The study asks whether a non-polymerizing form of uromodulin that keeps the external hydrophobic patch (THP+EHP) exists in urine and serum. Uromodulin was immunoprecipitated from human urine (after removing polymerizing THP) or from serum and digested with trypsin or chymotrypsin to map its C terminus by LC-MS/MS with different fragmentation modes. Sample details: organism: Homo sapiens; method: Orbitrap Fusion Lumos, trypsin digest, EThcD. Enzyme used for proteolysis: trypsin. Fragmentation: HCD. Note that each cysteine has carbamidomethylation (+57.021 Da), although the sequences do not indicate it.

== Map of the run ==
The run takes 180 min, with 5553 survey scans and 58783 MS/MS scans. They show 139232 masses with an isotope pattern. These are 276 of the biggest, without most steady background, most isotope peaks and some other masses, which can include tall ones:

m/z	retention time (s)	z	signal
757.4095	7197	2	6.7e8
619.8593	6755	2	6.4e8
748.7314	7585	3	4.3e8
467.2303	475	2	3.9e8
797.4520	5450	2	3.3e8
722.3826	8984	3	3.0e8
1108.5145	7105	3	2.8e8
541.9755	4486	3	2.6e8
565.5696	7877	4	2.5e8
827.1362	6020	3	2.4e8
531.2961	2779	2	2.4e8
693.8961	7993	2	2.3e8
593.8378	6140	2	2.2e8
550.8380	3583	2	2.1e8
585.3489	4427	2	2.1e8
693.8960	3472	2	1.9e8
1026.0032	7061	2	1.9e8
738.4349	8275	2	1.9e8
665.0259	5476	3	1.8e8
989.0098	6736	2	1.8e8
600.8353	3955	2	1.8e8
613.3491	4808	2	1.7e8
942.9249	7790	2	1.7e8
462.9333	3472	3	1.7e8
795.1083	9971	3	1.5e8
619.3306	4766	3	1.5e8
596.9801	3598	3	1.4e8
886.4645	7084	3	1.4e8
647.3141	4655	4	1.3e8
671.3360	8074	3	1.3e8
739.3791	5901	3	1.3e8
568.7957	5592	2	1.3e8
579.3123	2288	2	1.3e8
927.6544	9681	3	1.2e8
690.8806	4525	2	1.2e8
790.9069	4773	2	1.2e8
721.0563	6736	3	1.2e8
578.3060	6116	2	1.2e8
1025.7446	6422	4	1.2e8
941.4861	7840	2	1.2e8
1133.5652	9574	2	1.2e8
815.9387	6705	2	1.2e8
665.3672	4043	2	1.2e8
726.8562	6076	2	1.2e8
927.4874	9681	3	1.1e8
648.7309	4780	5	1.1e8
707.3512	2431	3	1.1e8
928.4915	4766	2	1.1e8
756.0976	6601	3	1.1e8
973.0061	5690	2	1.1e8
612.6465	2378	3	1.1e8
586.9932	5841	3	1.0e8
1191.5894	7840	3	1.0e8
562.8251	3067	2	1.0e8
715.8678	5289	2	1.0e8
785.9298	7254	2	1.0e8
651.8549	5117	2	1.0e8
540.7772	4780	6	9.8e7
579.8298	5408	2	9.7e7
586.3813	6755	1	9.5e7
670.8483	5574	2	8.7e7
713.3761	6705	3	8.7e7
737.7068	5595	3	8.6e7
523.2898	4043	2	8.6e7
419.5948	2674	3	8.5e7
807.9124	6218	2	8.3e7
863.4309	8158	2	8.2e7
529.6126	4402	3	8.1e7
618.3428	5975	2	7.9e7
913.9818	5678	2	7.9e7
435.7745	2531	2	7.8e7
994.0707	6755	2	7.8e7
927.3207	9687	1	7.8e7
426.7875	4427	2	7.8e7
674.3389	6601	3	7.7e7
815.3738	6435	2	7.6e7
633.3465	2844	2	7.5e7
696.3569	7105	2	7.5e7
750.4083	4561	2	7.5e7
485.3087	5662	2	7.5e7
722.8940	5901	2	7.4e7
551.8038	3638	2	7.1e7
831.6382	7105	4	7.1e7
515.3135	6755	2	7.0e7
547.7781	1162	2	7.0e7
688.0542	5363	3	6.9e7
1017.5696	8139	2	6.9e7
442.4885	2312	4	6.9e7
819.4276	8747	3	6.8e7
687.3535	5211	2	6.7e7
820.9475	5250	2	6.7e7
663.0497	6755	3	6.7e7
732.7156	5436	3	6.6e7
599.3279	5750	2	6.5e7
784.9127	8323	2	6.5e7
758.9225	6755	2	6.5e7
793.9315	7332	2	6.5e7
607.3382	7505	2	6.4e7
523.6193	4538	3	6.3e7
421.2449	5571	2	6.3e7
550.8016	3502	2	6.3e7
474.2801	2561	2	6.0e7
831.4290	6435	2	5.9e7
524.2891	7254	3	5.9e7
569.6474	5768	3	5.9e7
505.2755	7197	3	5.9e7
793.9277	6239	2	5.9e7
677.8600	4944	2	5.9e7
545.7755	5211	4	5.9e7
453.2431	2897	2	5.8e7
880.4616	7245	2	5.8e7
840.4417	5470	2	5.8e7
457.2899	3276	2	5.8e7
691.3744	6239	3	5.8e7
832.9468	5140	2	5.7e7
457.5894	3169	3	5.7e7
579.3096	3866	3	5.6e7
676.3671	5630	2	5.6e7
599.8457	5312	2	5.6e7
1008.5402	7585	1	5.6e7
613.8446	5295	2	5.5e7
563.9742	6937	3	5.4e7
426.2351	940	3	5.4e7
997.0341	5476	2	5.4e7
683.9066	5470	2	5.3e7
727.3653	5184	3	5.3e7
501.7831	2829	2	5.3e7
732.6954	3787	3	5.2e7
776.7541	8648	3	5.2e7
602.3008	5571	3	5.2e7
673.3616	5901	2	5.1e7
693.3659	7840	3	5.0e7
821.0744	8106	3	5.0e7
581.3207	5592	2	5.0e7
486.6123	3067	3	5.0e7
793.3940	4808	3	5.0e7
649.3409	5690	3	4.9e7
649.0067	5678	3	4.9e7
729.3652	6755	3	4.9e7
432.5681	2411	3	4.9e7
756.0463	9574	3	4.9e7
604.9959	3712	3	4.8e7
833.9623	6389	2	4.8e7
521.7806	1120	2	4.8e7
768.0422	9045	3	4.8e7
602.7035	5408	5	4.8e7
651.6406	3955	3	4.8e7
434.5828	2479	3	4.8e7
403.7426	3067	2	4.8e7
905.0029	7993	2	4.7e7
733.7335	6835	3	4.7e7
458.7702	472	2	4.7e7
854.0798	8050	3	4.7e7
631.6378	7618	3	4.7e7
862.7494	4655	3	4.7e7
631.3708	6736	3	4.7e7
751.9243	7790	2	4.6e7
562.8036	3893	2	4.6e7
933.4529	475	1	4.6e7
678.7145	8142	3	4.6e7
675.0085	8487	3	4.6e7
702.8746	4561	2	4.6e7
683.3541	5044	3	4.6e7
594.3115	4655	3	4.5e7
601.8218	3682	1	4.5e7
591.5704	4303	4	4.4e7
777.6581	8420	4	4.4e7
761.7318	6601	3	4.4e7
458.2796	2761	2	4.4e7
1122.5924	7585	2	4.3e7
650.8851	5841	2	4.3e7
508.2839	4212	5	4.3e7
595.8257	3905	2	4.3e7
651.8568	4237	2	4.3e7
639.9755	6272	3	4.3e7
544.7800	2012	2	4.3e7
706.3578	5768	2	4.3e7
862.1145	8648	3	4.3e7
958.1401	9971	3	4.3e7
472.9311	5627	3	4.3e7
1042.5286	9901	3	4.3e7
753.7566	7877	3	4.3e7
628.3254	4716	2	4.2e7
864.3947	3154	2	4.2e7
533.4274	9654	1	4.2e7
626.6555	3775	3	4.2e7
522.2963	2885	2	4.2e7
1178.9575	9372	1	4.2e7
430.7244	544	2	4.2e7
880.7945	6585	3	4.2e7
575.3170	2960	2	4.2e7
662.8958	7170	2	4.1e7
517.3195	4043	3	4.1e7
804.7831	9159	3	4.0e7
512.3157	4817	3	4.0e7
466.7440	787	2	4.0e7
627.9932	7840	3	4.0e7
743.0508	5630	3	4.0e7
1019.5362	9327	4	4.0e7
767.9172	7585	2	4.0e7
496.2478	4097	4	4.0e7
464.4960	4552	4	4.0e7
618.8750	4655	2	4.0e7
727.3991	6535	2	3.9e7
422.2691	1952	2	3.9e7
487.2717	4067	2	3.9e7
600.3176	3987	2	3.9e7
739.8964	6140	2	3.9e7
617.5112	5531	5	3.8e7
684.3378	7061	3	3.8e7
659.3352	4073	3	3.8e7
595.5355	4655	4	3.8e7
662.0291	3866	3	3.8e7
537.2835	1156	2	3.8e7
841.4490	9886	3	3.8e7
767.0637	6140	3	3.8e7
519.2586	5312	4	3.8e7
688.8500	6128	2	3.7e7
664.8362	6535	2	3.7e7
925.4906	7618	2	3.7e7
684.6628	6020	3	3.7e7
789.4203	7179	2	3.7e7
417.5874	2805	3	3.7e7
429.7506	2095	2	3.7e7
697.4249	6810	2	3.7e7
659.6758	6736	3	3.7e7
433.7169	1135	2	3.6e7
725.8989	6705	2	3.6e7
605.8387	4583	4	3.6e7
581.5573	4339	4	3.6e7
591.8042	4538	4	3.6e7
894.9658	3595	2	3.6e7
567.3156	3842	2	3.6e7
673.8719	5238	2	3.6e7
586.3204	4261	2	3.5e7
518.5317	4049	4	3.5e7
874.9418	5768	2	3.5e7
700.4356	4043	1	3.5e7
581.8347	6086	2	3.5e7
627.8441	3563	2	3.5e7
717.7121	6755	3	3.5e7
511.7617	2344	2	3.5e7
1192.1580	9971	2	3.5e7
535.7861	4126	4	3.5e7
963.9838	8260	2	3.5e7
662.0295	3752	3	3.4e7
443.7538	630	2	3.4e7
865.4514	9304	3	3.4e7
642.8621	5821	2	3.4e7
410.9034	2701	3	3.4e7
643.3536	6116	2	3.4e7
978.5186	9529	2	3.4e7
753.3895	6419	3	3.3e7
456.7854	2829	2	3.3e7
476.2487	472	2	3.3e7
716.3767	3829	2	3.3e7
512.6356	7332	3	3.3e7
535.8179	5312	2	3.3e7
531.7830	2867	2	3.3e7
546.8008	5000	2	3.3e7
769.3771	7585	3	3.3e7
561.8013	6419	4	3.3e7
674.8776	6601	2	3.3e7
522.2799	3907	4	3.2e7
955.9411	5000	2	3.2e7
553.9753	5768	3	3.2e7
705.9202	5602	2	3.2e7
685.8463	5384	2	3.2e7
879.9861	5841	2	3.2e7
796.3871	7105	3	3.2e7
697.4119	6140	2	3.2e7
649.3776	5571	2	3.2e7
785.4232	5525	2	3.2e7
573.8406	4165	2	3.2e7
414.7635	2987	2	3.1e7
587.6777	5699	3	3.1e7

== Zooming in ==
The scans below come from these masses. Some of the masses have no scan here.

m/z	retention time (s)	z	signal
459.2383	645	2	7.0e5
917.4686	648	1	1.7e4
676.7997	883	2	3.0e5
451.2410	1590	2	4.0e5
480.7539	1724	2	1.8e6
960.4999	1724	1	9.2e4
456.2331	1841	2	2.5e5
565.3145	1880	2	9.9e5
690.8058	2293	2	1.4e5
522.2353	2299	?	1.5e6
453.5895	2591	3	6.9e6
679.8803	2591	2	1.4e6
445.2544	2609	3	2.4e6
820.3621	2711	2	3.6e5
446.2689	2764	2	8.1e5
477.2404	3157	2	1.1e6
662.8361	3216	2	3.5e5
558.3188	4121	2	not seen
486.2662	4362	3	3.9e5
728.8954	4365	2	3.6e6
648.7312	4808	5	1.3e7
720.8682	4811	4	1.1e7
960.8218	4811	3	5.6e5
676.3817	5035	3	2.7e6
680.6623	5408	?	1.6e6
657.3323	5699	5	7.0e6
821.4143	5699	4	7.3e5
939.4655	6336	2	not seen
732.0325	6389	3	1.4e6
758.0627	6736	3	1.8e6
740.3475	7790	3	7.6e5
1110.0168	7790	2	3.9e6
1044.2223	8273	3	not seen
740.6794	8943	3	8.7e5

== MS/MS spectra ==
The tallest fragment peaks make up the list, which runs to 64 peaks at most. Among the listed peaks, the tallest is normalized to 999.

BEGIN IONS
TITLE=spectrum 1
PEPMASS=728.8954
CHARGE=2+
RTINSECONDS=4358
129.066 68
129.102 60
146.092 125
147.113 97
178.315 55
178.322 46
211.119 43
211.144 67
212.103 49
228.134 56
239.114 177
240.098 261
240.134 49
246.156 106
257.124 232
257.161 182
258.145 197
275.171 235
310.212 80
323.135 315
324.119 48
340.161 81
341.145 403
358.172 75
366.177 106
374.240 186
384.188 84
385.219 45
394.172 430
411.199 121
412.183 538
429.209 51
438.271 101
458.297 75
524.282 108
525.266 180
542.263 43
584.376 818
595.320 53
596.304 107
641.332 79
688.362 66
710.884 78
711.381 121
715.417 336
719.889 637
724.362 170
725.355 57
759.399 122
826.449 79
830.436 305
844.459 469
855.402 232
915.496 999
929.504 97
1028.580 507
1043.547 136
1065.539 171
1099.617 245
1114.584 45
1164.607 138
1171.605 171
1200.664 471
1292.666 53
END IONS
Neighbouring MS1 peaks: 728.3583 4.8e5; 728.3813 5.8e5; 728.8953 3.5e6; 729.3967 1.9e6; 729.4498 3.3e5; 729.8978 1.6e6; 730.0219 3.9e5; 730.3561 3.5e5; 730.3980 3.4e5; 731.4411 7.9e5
Labelled peaks:
y8: 915.496
y5: 584.376
precursor-H2O++: 719.889
b4-NH3: 412.183
y9: 1028.580
y11: 1200.664
y7: 844.459
b3-NH3: 341.145
y6: 715.417
b2-NH3: 240.098
y10: 1099.617
y2: 275.171
b2: 257.124
b8-H2O: 855.402
y2-NH3: 258.145
y3: 374.240
y2-H2O: 257.161
b5-NH3: 525.266
b2-H2O: 239.114
b10-H2O: 1065.539
b7-H2O: 724.362
b11-H2O: 1164.607
b4-H2O: 411.199
b5-H2O: 524.282
b6-NH3: 596.304
int PLVQ: 438.271
y1: 147.113
b3-H2O: 340.161
int PLV: 310.212
y7-H2O: 826.449
b3: 358.172
int PL: 211.144
y1-H2O: 129.102
int VQ: 228.134
b12-H2O: 1292.666
b6-H2O: 595.320
b4: 429.209
Plausible peptides: {"QQTALAEMPLVQK": "confident, 99%"}

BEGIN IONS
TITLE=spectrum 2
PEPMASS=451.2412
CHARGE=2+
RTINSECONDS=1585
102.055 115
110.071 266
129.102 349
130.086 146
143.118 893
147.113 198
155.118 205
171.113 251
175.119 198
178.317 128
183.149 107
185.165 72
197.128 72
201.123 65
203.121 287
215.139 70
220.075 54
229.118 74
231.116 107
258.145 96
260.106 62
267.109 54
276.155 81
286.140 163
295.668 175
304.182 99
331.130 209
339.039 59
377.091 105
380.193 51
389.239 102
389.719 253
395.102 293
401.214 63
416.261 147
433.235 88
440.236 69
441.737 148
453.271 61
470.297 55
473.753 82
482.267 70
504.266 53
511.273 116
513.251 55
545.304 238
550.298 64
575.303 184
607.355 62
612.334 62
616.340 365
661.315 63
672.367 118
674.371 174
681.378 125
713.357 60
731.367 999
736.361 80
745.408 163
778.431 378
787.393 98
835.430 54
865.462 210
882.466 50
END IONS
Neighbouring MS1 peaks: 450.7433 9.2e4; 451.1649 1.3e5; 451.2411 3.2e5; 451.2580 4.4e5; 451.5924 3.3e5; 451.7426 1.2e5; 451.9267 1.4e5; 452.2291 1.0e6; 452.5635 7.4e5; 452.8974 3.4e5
Labelled peaks:
y6: 731.367
a2: 143.118
y5: 616.340
b2: 171.113
y4: 545.304
y1: 175.119
b3: 286.140
y3: 416.261
E immonium: 102.055
a3: 258.145
y6-H2O: 713.357
Plausible peptides: {"GLDAEQIR": "confident, 98%"}
Likely also present: KVIEHAVADLEK [z=3] - y1 147.113, y2 276.155, y3 389.239, b4 470.297, y4 504.266, y5 575.303, b5 607.355, y6 674.371, y7 745.408, y8 882.466

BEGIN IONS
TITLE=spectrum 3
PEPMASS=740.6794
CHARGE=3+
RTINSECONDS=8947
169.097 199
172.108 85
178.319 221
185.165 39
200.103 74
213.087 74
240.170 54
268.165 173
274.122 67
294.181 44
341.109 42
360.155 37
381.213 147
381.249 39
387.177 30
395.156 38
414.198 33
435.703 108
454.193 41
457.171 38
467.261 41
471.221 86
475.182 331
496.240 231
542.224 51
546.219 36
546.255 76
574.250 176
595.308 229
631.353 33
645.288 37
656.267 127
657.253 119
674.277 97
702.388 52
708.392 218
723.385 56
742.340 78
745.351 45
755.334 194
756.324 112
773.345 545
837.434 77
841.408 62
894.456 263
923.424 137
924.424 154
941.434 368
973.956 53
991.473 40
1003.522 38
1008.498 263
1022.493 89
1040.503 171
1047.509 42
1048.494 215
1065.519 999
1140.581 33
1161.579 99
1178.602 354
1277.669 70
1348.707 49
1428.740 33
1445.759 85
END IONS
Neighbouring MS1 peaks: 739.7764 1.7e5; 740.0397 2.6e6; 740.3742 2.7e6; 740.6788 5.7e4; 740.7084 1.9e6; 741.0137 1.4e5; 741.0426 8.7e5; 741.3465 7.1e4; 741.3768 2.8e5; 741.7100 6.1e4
Labelled peaks:
y15++: 924.424
b2: 274.122
y16++: 973.956
y8: 1003.522
y9: 1140.581
Plausible peptides: {"LCVFDDMAQHNILDMLER": "possible, 60%"}
Likely also present: QAPDFDVPAVLGNGEIVDSFK [z=3] - b2 200.103, y2 294.181, y3 381.213, y4 496.240, y5 595.308, b6 674.277, y6 708.392, b7 773.345, y7 837.434, y8 894.456, b9 941.434, y9 1008.498, b10 1040.503, y10 1065.519, y11 1178.602, y12 1277.669, y13 1348.707, y14 1445.759

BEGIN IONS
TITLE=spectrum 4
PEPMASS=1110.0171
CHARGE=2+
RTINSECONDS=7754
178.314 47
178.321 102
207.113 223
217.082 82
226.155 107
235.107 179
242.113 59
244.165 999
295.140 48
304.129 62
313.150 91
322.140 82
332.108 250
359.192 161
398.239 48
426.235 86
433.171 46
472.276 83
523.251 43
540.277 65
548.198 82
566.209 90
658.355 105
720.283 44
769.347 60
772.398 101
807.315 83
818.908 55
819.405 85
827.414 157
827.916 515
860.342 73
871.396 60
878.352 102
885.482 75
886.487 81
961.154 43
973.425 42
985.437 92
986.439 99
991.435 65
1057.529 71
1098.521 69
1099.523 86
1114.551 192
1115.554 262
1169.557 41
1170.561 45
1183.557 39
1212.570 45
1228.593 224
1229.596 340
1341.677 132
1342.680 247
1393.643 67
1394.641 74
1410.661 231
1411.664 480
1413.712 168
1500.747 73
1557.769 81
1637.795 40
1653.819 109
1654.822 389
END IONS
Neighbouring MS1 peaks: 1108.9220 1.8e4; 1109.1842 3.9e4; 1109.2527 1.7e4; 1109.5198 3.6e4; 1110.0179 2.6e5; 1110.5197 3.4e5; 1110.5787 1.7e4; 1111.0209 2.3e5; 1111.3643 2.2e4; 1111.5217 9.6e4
Labelled peaks:
y2: 244.165
y11 isotope: 1229.596
y10 isotope: 1115.554
int SED: 332.108
y11: 1228.593
a2: 207.113
y10: 1114.551
b2: 235.107
y3: 359.192
y16++: 827.414
y12: 1341.677
y16: 1653.819
y2-H2O: 226.155
y5: 658.355
b9: 878.352
y6: 772.398
int PGSA: 313.150
b5: 566.209
int PGSAL: 426.235
y16-NH3++ isotope: 819.405
b8: 807.315
y4: 472.276
b3: 322.140
int SE: 217.082
b5-H2O: 548.198
y7 isotope: 886.487
y7: 885.482
b9-H2O: 860.342
y9: 1057.529
int PGSALN: 540.277
b10: 991.435
b3-H2O: 304.129
int PGS: 242.113
y16-NH3++: 818.908
b4-H2O: 433.171
b7: 720.283
b10-H2O: 973.425
Plausible peptides: {"SFSEDPGSALNGGDLNWIDPK": "confident, 99%"}

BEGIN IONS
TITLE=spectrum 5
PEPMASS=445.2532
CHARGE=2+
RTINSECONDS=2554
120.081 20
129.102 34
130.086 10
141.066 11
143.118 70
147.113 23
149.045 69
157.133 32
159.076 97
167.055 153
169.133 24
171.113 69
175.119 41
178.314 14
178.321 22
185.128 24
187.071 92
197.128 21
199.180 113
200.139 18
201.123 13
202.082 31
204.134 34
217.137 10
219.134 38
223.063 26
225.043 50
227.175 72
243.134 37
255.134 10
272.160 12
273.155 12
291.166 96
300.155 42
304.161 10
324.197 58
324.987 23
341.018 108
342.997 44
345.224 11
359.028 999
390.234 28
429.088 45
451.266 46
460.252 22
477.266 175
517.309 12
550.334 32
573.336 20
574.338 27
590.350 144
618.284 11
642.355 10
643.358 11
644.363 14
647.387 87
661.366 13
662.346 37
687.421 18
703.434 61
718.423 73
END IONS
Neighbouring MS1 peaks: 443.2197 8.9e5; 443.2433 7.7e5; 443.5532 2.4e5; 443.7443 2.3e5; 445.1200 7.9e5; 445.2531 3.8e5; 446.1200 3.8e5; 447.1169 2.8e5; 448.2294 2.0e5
Labelled peaks:
y5: 477.266
y6: 590.350
a2: 159.076
y3: 291.166
b2: 187.071
y7: 703.434
b3: 300.155
y1-H2O: 129.102
y2: 204.134
y4: 390.234
y1: 147.113
a3: 272.160
y3-H2O: 273.155
y1-NH3: 130.086
Plausible peptides: {"DALISVSGK": "confident, 99%"}

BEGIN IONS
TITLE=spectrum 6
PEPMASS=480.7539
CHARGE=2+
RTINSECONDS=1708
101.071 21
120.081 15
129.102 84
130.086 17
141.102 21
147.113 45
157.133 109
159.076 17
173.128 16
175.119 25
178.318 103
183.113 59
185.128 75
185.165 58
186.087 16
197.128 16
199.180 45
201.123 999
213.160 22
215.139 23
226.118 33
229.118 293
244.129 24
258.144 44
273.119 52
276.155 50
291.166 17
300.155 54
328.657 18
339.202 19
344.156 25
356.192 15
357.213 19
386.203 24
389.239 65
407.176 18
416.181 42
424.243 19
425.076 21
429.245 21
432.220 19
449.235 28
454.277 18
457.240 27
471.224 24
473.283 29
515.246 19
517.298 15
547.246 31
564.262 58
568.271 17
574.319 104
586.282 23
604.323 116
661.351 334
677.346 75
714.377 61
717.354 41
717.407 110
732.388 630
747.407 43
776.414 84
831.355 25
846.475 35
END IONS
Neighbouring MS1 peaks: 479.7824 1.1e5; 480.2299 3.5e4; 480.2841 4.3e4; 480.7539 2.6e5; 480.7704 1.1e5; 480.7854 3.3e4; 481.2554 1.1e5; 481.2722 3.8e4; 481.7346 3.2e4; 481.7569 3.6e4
Labelled peaks:
a2: 201.123
y7: 732.388
y6: 661.351
b2: 229.118
int LA-CO: 157.133
y5: 574.319
y1-H2O: 129.102
int LA: 185.128
y3: 389.239
y7-H2O: 714.377
b3: 300.155
int SGQ: 273.119
y2: 276.155
y1: 147.113
y2-H2O: 258.144
int ASGQ: 344.156
int SGQL: 386.203
Q immonium: 101.071
int AS: 159.076
y1-NH3: 130.086
int GQ: 186.087
y4: 517.298
Plausible peptides: {"DLASGQLEK": "confident, 99%"}

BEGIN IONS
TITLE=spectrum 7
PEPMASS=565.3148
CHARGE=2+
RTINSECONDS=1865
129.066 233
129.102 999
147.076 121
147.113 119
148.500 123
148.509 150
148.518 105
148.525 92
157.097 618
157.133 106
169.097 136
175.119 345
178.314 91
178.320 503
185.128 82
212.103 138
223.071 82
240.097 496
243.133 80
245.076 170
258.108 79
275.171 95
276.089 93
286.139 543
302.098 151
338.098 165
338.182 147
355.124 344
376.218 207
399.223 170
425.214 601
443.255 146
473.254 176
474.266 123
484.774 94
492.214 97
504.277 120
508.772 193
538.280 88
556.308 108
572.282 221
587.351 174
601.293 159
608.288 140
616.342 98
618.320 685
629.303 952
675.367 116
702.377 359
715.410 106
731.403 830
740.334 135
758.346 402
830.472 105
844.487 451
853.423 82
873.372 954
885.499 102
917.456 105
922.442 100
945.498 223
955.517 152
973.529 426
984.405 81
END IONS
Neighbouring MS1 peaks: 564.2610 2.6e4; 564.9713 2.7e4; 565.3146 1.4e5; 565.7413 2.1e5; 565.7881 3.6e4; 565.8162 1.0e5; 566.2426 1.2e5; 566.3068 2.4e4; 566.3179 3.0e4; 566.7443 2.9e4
Labelled peaks:
a2: 129.102
y6: 731.403
y5: 618.320
b2: 157.097
b3: 286.139
y7: 844.487
y8: 973.529
y3: 376.218
b4: 399.223
y5-NH3: 601.293
y8-H2O: 955.517
y4: 504.277
y1: 147.113
precursor-H2O++: 556.308
y2: 275.171
Plausible peptides: {"GVELINQTQK": "confident, 99%"}
Likely also present: EQDEGFSYR [z=2] - y1 175.119, b2 258.108, y2 338.182, y3 425.214, y4 572.282, y5 629.303, y6 758.346, y7 873.372

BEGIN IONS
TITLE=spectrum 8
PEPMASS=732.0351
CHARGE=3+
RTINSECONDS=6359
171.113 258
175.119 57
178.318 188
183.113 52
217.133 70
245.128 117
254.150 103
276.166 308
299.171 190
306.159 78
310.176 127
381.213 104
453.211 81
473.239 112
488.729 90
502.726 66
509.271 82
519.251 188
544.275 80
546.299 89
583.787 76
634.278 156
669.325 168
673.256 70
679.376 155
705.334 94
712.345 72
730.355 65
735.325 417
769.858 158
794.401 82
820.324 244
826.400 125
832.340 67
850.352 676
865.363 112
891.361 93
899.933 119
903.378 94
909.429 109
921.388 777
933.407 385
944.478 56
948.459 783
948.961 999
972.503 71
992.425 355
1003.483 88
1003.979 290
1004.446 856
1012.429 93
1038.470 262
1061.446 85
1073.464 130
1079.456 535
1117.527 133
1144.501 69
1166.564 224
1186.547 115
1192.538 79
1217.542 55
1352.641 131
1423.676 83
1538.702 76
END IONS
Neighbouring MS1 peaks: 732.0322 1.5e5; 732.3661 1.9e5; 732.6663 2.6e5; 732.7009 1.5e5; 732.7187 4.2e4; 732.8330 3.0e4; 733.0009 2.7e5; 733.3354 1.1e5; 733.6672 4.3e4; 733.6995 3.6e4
Labelled peaks:
y16++ isotope: 948.961
y16++: 948.459
y17-NH3++: 1003.979
y9: 1038.470
b2: 171.113
y10: 1166.564
b3: 299.171
y13++: 769.858
y6: 679.376
y11: 1352.641
y2: 310.176
y14++: 826.400
y15++: 899.933
int PFLD: 473.239
y8: 909.429
y3: 381.213
y17-H2O++: 1003.483
y12: 1423.676
y7: 794.401
y4: 509.271
int PFLDA: 544.275
y10++: 583.787
y13: 1538.702
y12++: 712.345
int PFLDAW: 730.355
Plausible peptides: {"AVQPFLDAWKEDDGIQAYK": "confident, 99%"}
Likely also present: GDTHFDFLALSAADTDQDTR [z=3] - y1 175.119, y2 276.166, y4 519.251, y5 634.278, b6 673.256, y6 735.325, b7 820.324, y7 850.352, y8 921.388, b8 933.407, y9 992.425, b9 1004.446, y10 1079.456, b10 1117.527, y11 1192.538

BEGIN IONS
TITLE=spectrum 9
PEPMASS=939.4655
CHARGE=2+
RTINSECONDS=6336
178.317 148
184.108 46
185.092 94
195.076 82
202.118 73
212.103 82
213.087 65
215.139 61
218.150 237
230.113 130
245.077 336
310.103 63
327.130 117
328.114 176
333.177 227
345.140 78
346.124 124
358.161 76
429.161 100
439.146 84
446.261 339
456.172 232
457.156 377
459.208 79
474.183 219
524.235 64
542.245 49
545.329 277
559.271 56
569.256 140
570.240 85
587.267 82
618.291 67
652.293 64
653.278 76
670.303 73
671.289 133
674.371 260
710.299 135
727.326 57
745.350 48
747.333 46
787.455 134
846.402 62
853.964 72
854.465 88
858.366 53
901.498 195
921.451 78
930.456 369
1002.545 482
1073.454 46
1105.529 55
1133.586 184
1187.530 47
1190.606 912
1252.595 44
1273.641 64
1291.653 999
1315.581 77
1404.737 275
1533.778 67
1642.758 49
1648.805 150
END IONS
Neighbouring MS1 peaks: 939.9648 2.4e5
Labelled peaks:
y12: 1291.653
y11: 1190.606
y9: 1002.545
b4-NH3: 457.156
precursor-H2O++: 930.456
y4: 446.261
int DE: 245.077
y5: 545.329
y13: 1404.737
y6: 674.371
y2: 218.150
b4-H2O: 456.172
y3: 333.177
b4: 474.183
y8: 901.498
y10: 1133.586
b3-NH3: 328.114
y15: 1648.805
b5-H2O: 569.256
y7: 787.455
b6-NH3: 671.289
b2: 230.113
int TDE: 346.124
b3-H2O: 327.130
b5-NH3: 570.240
b5: 587.267
b2-H2O: 212.103
int TDEL: 459.208
b3: 345.140
b12-H2O: 1315.581
int DEL: 358.161
b6-H2O: 670.303
a2: 202.118
y14: 1533.778
b2-NH3: 213.087
y12-H2O: 1273.641
int LT: 215.139
b7-H2O: 727.326
a5: 559.271
b8-H2O: 858.366
b15-H2O: 1642.758
b11-NH3: 1187.530
b10-H2O: 1073.454
Plausible peptides: {"QTDELTGMTNIEVLDAK": "confident, 99%"}

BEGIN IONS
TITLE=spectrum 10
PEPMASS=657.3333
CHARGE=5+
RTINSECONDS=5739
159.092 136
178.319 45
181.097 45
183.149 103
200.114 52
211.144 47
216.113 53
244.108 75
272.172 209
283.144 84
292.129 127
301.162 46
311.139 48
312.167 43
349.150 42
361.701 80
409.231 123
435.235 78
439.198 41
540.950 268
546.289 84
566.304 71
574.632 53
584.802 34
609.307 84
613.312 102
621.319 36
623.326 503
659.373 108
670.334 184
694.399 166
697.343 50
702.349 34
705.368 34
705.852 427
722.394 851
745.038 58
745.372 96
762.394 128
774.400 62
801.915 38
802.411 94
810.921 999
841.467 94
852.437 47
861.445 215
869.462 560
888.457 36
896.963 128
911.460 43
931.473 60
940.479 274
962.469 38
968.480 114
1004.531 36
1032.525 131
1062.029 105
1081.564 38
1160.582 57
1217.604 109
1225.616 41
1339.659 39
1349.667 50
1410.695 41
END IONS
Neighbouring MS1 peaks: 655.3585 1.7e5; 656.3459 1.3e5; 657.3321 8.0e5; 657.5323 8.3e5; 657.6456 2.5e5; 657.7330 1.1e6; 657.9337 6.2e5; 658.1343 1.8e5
Labelled peaks:
y15++: 810.921
b7: 722.394
b8: 869.462
b6: 623.326
y13++: 705.852
y18++: 940.479
y15+++: 540.950
y16++: 861.445
y2: 272.172
y12++: 670.334
a7: 694.399
W immonium: 159.092
b9: 1032.525
y14++: 762.394
y17++: 896.963
int YQ: 292.129
y3: 409.231
y8: 968.480
b11: 1217.604
y5: 659.373
y20++: 1062.029
int PI-CO: 183.149
y11++: 613.312
a8: 841.467
y15-NH3++: 802.411
y4: 546.289
int FY-CO: 283.144
b11++: 609.307
b7++: 361.701
b8++: 435.235
int GW: 244.108
b5: 566.304
y6: 774.400
y18-H2O++: 931.473
b10: 1160.582
int GW-CO: 216.113
y16+++: 574.632
b1: 200.114
y13-NH3++: 697.343
int FY: 311.139
int PI: 211.144
b8-NH3: 852.437
b2: 301.162
y7: 911.460
b6++: 312.167
int YQG: 349.150
y13: 1410.695
y11: 1225.616
int FYQ: 439.198
y12: 1339.659
y9: 1081.564
y15-H2O++: 801.915
y17-NH3++: 888.457
a9: 1004.531
y10++: 584.802
b12++: 702.349
b7-NH3: 705.368
Plausible peptides: {"(+43.01)-RTPPAGVFYQGWSATPIANGSLGHDIHHPR": "probable, 85%"}

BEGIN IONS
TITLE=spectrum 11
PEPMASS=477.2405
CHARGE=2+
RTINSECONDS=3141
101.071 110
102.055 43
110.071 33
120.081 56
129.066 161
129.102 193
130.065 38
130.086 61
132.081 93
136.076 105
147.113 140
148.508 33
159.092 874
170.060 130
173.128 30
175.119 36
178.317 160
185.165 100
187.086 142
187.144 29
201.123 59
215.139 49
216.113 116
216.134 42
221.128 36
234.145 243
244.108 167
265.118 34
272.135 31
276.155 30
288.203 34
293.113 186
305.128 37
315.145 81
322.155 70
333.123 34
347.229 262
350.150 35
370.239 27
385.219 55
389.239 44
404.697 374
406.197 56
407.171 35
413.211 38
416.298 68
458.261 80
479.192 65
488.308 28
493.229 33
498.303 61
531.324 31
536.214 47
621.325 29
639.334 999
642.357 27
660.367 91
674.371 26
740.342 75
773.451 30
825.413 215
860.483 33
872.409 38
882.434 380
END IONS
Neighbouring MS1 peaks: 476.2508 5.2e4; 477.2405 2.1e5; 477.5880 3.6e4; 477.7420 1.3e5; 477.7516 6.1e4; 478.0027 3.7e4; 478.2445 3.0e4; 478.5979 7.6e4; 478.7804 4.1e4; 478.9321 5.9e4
Labelled peaks:
y5: 639.334
W immonium: 159.092
y7: 882.434
y6-NH3++: 404.697
y3: 347.229
y2: 234.145
y6: 825.413
y1-H2O: 129.102
int YE: 293.113
int GW: 244.108
b2: 129.066
y1: 147.113
int GW-CO: 216.113
a2: 101.071
Y immonium: 136.076
b3: 315.145
y4-H2O: 458.261
int WY-CO: 322.155
int WYE: 479.192
y1-NH3: 130.086
int LS: 201.123
int YEL: 406.197
int GWYE: 536.214
E immonium: 102.055
y2-H2O: 216.134
y6++: 413.211
int WY: 350.150
int GWY: 407.171
int YE-CO: 265.118
int YELS: 493.229
int LS-CO: 173.128
y5-H2O: 621.325
Plausible peptides: {"AGWYELSK": "confident, 99%"}

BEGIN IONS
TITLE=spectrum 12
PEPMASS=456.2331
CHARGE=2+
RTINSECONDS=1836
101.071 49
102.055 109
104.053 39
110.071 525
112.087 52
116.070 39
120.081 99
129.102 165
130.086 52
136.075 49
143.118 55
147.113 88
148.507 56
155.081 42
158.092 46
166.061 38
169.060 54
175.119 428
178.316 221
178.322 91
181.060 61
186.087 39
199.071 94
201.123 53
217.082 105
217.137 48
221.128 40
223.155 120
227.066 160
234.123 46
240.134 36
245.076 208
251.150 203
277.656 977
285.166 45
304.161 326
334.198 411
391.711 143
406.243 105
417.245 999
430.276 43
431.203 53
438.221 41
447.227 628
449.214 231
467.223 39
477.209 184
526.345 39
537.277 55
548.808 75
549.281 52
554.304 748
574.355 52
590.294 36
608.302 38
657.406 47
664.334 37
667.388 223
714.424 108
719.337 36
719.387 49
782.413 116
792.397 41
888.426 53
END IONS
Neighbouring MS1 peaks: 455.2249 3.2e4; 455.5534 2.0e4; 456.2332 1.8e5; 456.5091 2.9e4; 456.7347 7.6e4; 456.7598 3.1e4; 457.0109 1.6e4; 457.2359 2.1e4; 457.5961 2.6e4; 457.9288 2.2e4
Labelled peaks:
y3: 417.245
y4++: 277.656
y4: 554.304
precursor-H2O++: 447.227
H immonium: 110.071
y1: 175.119
y5++: 334.198
y2: 304.161
y5: 667.388
b2: 245.076
int LH: 251.150
b4-H2O: 477.209
b2-H2O: 227.066
y6++: 391.711
int LH-CO: 223.155
y6: 782.413
a1: 102.055
a2: 217.082
y4-NH3: 537.277
R-NH3 immonium: 112.087
y1-NH3: 158.092
b5: 608.302
b6-H2O: 719.337
b5-H2O: 590.294
Plausible peptides: {"EDLHLER": "confident, 99%"}

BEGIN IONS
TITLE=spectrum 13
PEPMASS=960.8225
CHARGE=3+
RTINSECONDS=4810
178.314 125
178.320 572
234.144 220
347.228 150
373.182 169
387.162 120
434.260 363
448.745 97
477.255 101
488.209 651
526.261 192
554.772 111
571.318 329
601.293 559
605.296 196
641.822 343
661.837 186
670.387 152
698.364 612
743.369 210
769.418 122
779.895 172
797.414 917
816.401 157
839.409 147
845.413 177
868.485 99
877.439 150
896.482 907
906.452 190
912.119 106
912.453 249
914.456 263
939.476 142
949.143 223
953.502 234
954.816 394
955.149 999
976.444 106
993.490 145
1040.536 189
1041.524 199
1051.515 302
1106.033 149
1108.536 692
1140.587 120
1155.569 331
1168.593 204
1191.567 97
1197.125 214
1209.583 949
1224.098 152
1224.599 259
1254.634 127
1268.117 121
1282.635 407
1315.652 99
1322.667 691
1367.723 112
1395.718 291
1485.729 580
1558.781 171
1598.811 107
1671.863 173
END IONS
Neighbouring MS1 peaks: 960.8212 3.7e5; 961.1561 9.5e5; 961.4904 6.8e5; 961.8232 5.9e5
Labelled peaks:
precursor-NH3+++: 955.149
y11: 1209.583
b7: 797.414
b8: 896.482
y10: 1108.536
y12: 1322.667
b4: 488.209
b13++: 698.364
y13: 1485.729
b5: 601.293
b12: 1282.635
precursor-H2O+++: 954.816
y4: 434.260
b12++: 641.822
b21++: 1155.569
y5: 571.318
y9: 1051.515
b13: 1395.718
y8: 914.456
b22++ isotope: 1224.599
y16-NH3++: 912.453
b9: 953.502
y2: 234.144
y22++: 1197.125
y13++: 743.369
b11: 1168.593
y11++: 605.296
y9++: 526.261
b10: 1040.536
y12++: 661.837
b15: 1671.863
b14++: 779.895
b14: 1558.781
b3: 373.182
y6: 670.387
b22++: 1224.098
y3: 347.228
b20++: 1106.033
y23++: 1254.634
a7: 769.418
int GSQN: 387.162
y21++: 1140.587
a13: 1367.723
y10++: 554.772
y14: 1598.811
b9++: 477.255
b24-NH3++: 1315.652
a8: 868.485
y11-H2O: 1191.567
b8++: 448.745
Plausible peptides: {"RTDDLPVVGSQNLYLTGHDEVHSLSK": "confident, 99%"}

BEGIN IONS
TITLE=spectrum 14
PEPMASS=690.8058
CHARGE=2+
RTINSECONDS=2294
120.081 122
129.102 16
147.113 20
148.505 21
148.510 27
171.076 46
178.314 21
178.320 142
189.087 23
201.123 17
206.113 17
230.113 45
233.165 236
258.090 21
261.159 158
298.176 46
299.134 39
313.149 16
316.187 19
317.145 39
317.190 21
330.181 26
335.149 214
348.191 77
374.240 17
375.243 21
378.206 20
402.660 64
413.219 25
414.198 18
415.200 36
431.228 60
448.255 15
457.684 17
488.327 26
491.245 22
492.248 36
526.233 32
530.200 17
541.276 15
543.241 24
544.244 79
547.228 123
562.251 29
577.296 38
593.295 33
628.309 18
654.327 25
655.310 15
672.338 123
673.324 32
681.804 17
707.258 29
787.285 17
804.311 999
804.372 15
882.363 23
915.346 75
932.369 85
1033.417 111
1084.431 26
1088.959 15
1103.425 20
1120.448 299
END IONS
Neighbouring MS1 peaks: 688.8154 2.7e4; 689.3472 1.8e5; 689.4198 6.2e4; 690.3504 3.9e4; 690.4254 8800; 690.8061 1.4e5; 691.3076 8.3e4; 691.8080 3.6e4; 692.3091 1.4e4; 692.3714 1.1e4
Labelled peaks:
y6: 804.311
y9: 1120.448
a2: 233.165
y2: 335.149
b2: 261.159
y4: 547.228
F immonium: 120.081
y8: 1033.417
y7: 932.369
b3: 348.191
y7-NH3: 915.346
y6++: 402.660
b4-H2O: 431.228
int ST-H2O: 171.076
int TQ: 230.113
int STQ: 317.145
int STQ-H2O: 299.134
b5: 577.296
y5: 707.258
b3-H2O: 330.181
int ST: 189.087
int PC: 258.090
y9-NH3: 1103.425
int STQP: 414.198
int LS: 201.123
y4-NH3: 530.200
y6-NH3: 787.285
y7-H2O++: 457.684
precursor-H2O++: 681.804
Plausible peptides: {"FLSTQPCPDCR": "confident, 99%"}

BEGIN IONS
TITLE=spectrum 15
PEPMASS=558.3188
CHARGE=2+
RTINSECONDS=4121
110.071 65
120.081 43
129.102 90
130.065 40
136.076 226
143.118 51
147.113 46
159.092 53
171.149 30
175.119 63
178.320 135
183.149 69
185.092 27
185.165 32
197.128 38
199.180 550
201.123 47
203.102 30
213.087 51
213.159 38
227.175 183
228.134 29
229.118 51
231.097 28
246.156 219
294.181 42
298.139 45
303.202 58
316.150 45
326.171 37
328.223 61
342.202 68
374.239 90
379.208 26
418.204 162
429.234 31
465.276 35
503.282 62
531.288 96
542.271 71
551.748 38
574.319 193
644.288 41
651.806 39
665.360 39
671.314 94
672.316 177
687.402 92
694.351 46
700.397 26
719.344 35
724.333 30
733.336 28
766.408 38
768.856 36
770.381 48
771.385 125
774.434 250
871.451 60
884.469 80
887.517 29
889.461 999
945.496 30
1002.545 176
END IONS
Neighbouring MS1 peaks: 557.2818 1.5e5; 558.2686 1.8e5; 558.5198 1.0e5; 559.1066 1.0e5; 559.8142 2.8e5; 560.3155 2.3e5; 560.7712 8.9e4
Labelled peaks:
y9: 889.461
a2: 199.180
y8: 774.434
y6: 574.319
b2: 227.175
y10: 1002.545
y7: 687.402
y1-H2O: 129.102
y4: 374.239
b3: 342.202
y5: 503.282
y9-H2O: 871.451
y3: 303.202
int LD: 229.118
int SL: 201.123
y1: 147.113
int LDS-H2O: 298.139
int LDS: 316.150
b4: 429.234
int AGV: 228.134
y8-NH3++: 379.208
Plausible peptides: {"LLDSLAEAGVK": "confident, 99%"}

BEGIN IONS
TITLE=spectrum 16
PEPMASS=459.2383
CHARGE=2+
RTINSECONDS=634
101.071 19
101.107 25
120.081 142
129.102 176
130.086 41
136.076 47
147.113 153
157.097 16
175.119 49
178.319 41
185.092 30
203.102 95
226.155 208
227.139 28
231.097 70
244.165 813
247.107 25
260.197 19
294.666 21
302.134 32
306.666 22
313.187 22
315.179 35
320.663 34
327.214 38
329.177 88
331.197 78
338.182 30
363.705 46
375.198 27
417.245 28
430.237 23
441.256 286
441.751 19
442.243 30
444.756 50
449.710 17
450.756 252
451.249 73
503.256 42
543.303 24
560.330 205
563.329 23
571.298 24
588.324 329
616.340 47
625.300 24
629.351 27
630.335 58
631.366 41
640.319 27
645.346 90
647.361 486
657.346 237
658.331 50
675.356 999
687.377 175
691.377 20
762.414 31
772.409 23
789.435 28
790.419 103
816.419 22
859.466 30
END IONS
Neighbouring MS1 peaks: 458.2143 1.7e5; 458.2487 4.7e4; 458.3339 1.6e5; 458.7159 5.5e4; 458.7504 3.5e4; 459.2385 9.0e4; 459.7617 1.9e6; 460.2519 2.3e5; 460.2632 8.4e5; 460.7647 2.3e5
Labelled peaks:
y6: 687.377
a2: 203.102
b2: 231.097
y1: 175.119
y5: 616.340
y4: 503.256
b3: 302.134
y3: 375.198
y7: 816.419
Q immonium: 101.071
Plausible peptides: {"TEALQAER": "probable, 85%", "TEALAEQR": "unlikely, 5%"}
Different peptides fit this precursor.

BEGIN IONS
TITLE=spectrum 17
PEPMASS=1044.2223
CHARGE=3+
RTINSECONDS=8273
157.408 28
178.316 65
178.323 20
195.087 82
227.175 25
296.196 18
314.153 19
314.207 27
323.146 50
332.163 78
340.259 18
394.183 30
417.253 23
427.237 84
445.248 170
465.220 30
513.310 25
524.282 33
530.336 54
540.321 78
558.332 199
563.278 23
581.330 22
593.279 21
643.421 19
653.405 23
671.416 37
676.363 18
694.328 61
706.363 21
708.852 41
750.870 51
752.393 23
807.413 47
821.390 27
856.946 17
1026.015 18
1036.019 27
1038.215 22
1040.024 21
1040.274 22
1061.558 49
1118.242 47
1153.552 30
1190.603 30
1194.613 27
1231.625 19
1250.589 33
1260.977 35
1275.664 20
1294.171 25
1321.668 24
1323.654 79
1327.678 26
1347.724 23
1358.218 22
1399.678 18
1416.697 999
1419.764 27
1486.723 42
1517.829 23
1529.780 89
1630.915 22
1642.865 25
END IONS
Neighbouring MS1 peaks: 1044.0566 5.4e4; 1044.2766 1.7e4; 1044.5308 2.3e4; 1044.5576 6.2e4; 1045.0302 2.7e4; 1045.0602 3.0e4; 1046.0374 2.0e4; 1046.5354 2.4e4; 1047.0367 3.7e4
Labelled peaks:
b13++: 694.328
b14++: 750.870
b15++: 807.413
b12: 1250.589
y23++: 1294.171
y12: 1347.724
y14: 1517.829
precursor-H2O+++: 1038.215
y15: 1630.915
y24++: 1358.218
y5: 581.330
b24++: 1275.664
b16++: 856.946
Plausible peptides: {"SATGVKDEDYIAHLLVANSHTTLLLFSSK": "probable, 90%"}
Likely also present: LISMLIPEEGSQILTASER [z=2] - b2 227.175, b3 314.207, b4 445.248, b5 558.332, y5 563.278, b6 671.416, y6 676.363, y10 1061.558, y11 1190.603, y13 1416.697, y14 1529.780, y15 1642.865

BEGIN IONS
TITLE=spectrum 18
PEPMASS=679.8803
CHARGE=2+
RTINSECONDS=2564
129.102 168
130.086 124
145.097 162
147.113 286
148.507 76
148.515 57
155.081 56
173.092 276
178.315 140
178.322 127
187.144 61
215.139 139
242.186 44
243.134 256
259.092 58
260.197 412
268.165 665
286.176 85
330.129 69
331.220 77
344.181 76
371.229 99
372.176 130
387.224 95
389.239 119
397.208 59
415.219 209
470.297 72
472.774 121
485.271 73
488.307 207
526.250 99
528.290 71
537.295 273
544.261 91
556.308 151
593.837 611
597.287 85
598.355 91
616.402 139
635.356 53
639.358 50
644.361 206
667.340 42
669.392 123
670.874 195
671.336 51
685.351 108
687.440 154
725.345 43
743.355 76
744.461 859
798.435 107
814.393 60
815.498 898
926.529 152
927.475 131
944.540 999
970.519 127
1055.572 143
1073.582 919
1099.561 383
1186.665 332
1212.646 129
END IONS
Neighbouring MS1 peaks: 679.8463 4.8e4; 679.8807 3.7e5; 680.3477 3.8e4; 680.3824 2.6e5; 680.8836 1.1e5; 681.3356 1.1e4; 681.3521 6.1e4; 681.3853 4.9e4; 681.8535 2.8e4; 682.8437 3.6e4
Labelled peaks:
y9: 944.540
y10: 1073.582
y8: 815.498
y7: 744.461
b3-H2O: 268.165
y11++: 593.837
y2: 260.197
b11: 1099.561
y11: 1186.665
y1: 147.113
b2: 173.092
y10++: 537.295
int LE: 243.134
b4: 415.219
y4: 488.307
y12++: 644.361
precursor-H2O++: 670.874
y1-H2O: 129.102
a2: 145.097
y6: 687.440
y9-H2O: 926.529
y10-H2O: 1055.572
int TL: 215.139
y5: 616.402
int LEE: 372.176
b12: 1212.646
b10: 970.519
y1-NH3: 130.086
y9++: 472.774
y3: 389.239
y3-H2O: 371.229
b5-H2O: 526.250
a4: 387.224
b5: 544.261
b3: 286.176
b6-H2O: 597.287
b8: 743.355
int TLE: 344.181
y4-H2O: 470.297
y10-H2O++: 528.290
int EEA: 330.129
int TL-CO: 187.144
b4-H2O: 397.208
int EE: 259.092
b2-H2O: 155.081
y12-H2O++: 635.356
y2-H2O: 242.186
b8-H2O: 725.345
Plausible peptides: {"ATLEEAGAKVELK": "confident, 99%"}

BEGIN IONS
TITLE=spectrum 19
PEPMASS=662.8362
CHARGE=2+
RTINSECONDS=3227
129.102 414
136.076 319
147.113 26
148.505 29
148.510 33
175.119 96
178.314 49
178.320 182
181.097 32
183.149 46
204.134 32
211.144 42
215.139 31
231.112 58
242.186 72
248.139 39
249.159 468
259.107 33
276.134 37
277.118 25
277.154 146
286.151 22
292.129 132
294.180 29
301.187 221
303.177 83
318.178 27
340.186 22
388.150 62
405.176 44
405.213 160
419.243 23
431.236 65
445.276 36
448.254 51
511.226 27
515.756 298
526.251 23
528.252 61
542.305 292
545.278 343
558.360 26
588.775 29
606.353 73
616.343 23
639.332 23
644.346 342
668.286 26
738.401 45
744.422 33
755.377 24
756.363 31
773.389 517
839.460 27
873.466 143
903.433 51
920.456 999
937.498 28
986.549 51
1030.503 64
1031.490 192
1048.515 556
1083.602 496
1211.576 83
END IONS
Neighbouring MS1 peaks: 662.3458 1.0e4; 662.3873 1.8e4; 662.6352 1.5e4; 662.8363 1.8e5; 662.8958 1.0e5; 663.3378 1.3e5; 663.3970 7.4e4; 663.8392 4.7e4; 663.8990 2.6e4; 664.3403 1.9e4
Labelled peaks:
y7: 920.456
y8: 1048.515
y6: 773.389
a2: 249.159
y4: 545.278
y5: 644.346
Y immonium: 136.076
y8-H2O++: 515.756
y8-NH3: 1031.490
b3: 405.213
b2: 277.154
int YQ: 292.129
y1: 175.119
y9: 1211.576
y2: 303.177
y3: 431.236
y8-H2O: 1030.503
y4-NH3: 528.252
y7-NH3: 903.433
int QFE: 405.176
int QF-CO: 248.139
int QF: 276.134
int FE-H2O: 259.107
y6-NH3: 756.363
int FE: 277.118
y6-H2O: 755.377
y2-NH3: 286.151
Plausible peptides: {"LYQFEVNQQR": "confident, 99%"}

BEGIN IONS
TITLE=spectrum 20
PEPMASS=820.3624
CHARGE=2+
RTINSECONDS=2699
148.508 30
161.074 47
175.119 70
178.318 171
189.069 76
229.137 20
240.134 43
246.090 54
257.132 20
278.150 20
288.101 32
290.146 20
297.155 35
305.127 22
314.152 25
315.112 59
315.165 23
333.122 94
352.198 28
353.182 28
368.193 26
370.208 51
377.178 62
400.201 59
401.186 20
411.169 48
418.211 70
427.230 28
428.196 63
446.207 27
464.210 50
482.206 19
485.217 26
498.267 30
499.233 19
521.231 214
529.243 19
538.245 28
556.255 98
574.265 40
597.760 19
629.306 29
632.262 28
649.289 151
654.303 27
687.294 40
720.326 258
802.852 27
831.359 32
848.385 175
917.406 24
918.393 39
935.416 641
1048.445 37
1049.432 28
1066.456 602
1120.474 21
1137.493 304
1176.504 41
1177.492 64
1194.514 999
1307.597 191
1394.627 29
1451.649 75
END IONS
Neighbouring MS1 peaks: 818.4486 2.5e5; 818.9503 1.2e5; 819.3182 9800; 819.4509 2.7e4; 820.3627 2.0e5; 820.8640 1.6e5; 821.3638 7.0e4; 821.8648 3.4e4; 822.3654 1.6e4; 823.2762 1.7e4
Labelled peaks:
y12: 1194.514
y9: 935.416
y10: 1066.456
y11: 1137.493
y7: 720.326
y5: 521.231
y13: 1307.597
y8: 848.385
y6: 649.289
b7-H2O: 556.255
b4: 333.122
b2: 189.069
y15: 1451.649
a5: 418.211
y1: 175.119
y12-NH3: 1177.492
b5-H2O: 428.196
y3: 377.178
b4-H2O: 315.112
b3: 246.090
y4: 464.210
a2: 161.074
b13: 1176.504
b8-H2O: 687.294
b7: 574.265
y9-NH3: 918.393
y10-H2O: 1048.445
y8-NH3: 831.359
y14: 1394.627
y10-NH3: 1049.432
y6-NH3: 632.262
y13++: 654.303
b5: 446.207
b6-H2O: 485.217
y9-H2O: 917.406
int GSLG: 315.165
a4: 305.127
y11-NH3: 1120.474
y2: 290.146
y12++: 597.760
Plausible peptides: {"GMGSLGAMSQAQGSSDR": "confident, 99%"}

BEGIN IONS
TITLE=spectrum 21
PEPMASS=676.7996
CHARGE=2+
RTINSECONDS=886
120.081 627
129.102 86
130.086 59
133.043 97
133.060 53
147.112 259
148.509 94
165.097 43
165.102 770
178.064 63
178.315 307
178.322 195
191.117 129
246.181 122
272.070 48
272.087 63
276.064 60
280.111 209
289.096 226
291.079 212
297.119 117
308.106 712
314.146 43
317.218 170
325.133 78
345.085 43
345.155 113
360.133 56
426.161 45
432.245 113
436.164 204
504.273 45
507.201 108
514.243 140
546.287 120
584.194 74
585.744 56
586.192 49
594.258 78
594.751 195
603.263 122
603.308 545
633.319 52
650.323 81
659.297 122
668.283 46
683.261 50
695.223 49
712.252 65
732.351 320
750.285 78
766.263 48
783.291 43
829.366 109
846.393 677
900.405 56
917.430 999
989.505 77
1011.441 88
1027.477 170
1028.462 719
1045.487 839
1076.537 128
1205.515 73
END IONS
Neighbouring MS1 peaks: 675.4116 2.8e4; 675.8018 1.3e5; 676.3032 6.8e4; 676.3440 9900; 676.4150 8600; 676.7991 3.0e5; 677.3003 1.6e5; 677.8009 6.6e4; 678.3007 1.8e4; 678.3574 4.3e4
Labelled peaks:
y9: 917.430
y10: 1045.487
y10-NH3: 1028.462
b2: 308.106
y8: 846.393
F immonium: 120.081
y6: 603.308
y7: 732.351
y1: 147.112
int CQ: 289.096
a2: 280.111
b3: 436.164
y11-NH3++: 594.751
y3: 317.218
y10-H2O: 1027.477
y10-H2O++: 514.243
y11++: 603.263
y2: 246.181
y5: 546.287
y4: 432.245
y8-NH3: 829.366
b4: 507.201
C(cam) immonium: 133.043
y1-H2O: 129.102
y11-H2O++: 594.258
b6: 750.285
y11: 1205.515
y1-NH3: 130.086
int CQA: 360.133
y9-NH3: 900.405
precursor-NH3++: 668.283
int QAN: 314.146
Plausible peptides: {"FCQANEGNDAVK": "confident, 99%"}

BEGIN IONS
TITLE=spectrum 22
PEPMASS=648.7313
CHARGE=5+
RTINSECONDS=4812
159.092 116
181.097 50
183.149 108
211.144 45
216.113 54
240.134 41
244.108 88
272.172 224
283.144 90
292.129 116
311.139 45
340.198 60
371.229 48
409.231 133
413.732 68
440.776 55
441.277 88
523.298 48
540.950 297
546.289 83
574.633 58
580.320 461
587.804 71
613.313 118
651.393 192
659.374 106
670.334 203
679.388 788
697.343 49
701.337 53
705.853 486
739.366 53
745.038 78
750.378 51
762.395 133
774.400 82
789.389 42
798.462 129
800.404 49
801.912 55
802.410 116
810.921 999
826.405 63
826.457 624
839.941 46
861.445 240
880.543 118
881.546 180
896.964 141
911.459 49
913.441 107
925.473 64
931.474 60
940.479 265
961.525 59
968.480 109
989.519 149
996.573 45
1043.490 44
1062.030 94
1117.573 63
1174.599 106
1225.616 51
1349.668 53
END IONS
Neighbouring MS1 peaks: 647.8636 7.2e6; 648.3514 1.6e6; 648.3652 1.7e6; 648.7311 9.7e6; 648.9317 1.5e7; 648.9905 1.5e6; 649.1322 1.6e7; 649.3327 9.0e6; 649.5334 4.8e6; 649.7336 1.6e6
Relative to scan 10, this peptide measures about 43.01 Da lighter. The peaks in common include scan 10's y14++, y15++, y15+++, y16++, y16+++, y17++, y18++ and y20++. Shifted by that mass, divided by the ion's charge: scan 10's b5 to 523.298, b6 to 580.320, b7 to 679.388, b7++ to 340.198, b8 to 826.457.
Labelled peaks:
y15++: 810.921
b7: 679.388
b8: 826.457
y13++: 705.853
b6: 580.320
y15+++: 540.950
y18++: 940.479
y16++: 861.445
y2: 272.172
y12++: 670.334
a7: 651.393
b9: 989.519
y17++: 896.964
y3: 409.231
y14++: 762.395
a8: 798.462
y11++: 613.313
W immonium: 159.092
int YQ: 292.129
y15-NH3++: 802.410
y8: 968.480
int PI-CO: 183.149
b11: 1174.599
y5: 659.374
y20++: 1062.030
int FY-CO: 283.144
int GW: 244.108
y4: 546.289
y6: 774.400
b11++: 587.804
b8++: 413.732
b10: 1117.573
b7++: 340.198
y18-H2O++: 931.474
a9: 961.525
y16+++: 574.633
y15-H2O++: 801.912
int GW-CO: 216.113
y11: 1225.616
y7: 911.459
y13-NH3++: 697.343
b5: 523.298
int PI: 211.144
int FY: 311.139
Plausible peptides: {"RTPPAGVFYQGWSATPIANGSLGHDIHHPR": "confident, 99%"}

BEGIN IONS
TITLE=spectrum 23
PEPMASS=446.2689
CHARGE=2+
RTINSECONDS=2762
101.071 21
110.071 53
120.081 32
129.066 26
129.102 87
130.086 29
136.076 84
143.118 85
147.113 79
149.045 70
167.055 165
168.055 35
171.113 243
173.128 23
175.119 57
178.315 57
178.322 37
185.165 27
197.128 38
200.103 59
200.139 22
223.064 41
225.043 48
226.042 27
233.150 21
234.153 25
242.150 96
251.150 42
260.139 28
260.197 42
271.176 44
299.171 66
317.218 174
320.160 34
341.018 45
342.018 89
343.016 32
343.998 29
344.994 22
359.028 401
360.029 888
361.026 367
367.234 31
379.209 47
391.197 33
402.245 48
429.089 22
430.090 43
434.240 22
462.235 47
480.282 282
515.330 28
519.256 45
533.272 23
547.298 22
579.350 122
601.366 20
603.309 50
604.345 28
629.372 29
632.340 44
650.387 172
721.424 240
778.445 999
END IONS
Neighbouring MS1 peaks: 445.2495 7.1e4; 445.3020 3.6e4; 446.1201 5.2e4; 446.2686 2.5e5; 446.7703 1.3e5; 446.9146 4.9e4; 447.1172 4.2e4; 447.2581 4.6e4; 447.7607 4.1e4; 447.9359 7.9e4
Labelled peaks:
y8: 778.445
y4: 480.282
b2: 171.113
y7: 721.424
y3: 317.218
y6: 650.387
y5: 579.350
b3: 242.150
y1-H2O: 129.102
a2: 143.118
Y immonium: 136.076
y1: 147.113
int GAAV: 299.171
int GAA: 200.103
b7: 632.340
y2: 260.197
int VYG: 320.160
int AVYG: 391.197
y1-NH3: 130.086
a7: 604.345
int GA: 129.066
int GA-CO: 101.071
Plausible peptides: {"IGAAVYGLK": "confident, 99%"}

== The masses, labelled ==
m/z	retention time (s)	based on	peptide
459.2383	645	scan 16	TEALQAER
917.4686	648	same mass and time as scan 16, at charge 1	TEALQAER
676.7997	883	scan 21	FCQANEGNDAVK
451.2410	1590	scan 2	GLDAEQIR
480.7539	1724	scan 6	DLASGQLEK
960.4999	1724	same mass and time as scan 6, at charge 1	DLASGQLEK
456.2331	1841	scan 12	EDLHLER
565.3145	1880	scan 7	GVELINQTQK
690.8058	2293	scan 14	FLSTQPCPDCR
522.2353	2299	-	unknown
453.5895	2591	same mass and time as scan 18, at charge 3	ATLEEAGAKVELK
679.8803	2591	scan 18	ATLEEAGAKVELK
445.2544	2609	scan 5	DALISVSGK
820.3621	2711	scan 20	GMGSLGAMSQAQGSSDR
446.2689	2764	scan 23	IGAAVYGLK
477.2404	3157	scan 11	AGWYELSK
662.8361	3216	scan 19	LYQFEVNQQR
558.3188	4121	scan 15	LLDSLAEAGVK
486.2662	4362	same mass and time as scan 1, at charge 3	QQTALAEMPLVQK
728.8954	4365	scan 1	QQTALAEMPLVQK
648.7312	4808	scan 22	RTPPAGVFYQGWSATPIANGSLGHDIHHPR
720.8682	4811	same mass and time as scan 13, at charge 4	RTDDLPVVGSQNLYLTGHDEVHSLSK
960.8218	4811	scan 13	RTDDLPVVGSQNLYLTGHDEVHSLSK
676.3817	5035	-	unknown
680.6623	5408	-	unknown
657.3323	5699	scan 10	(+43.01)-RTPPAGVFYQGWSATPIANGSLGHDIHHPR
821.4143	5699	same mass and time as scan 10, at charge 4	(+43.01)-RTPPAGVFYQGWSATPIANGSLGHDIHHPR
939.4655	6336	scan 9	QTDELTGMTNIEVLDAK
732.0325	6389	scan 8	AVQPFLDAWKEDDGIQAYK
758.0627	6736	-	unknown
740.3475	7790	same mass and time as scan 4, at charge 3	SFSEDPGSALNGGDLNWIDPK
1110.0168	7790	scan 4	SFSEDPGSALNGGDLNWIDPK
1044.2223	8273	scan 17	SATGVKDEDYIAHLLVANSHTTLLLFSSK
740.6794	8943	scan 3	LCVFDDMAQHNILDMLER (uncertain)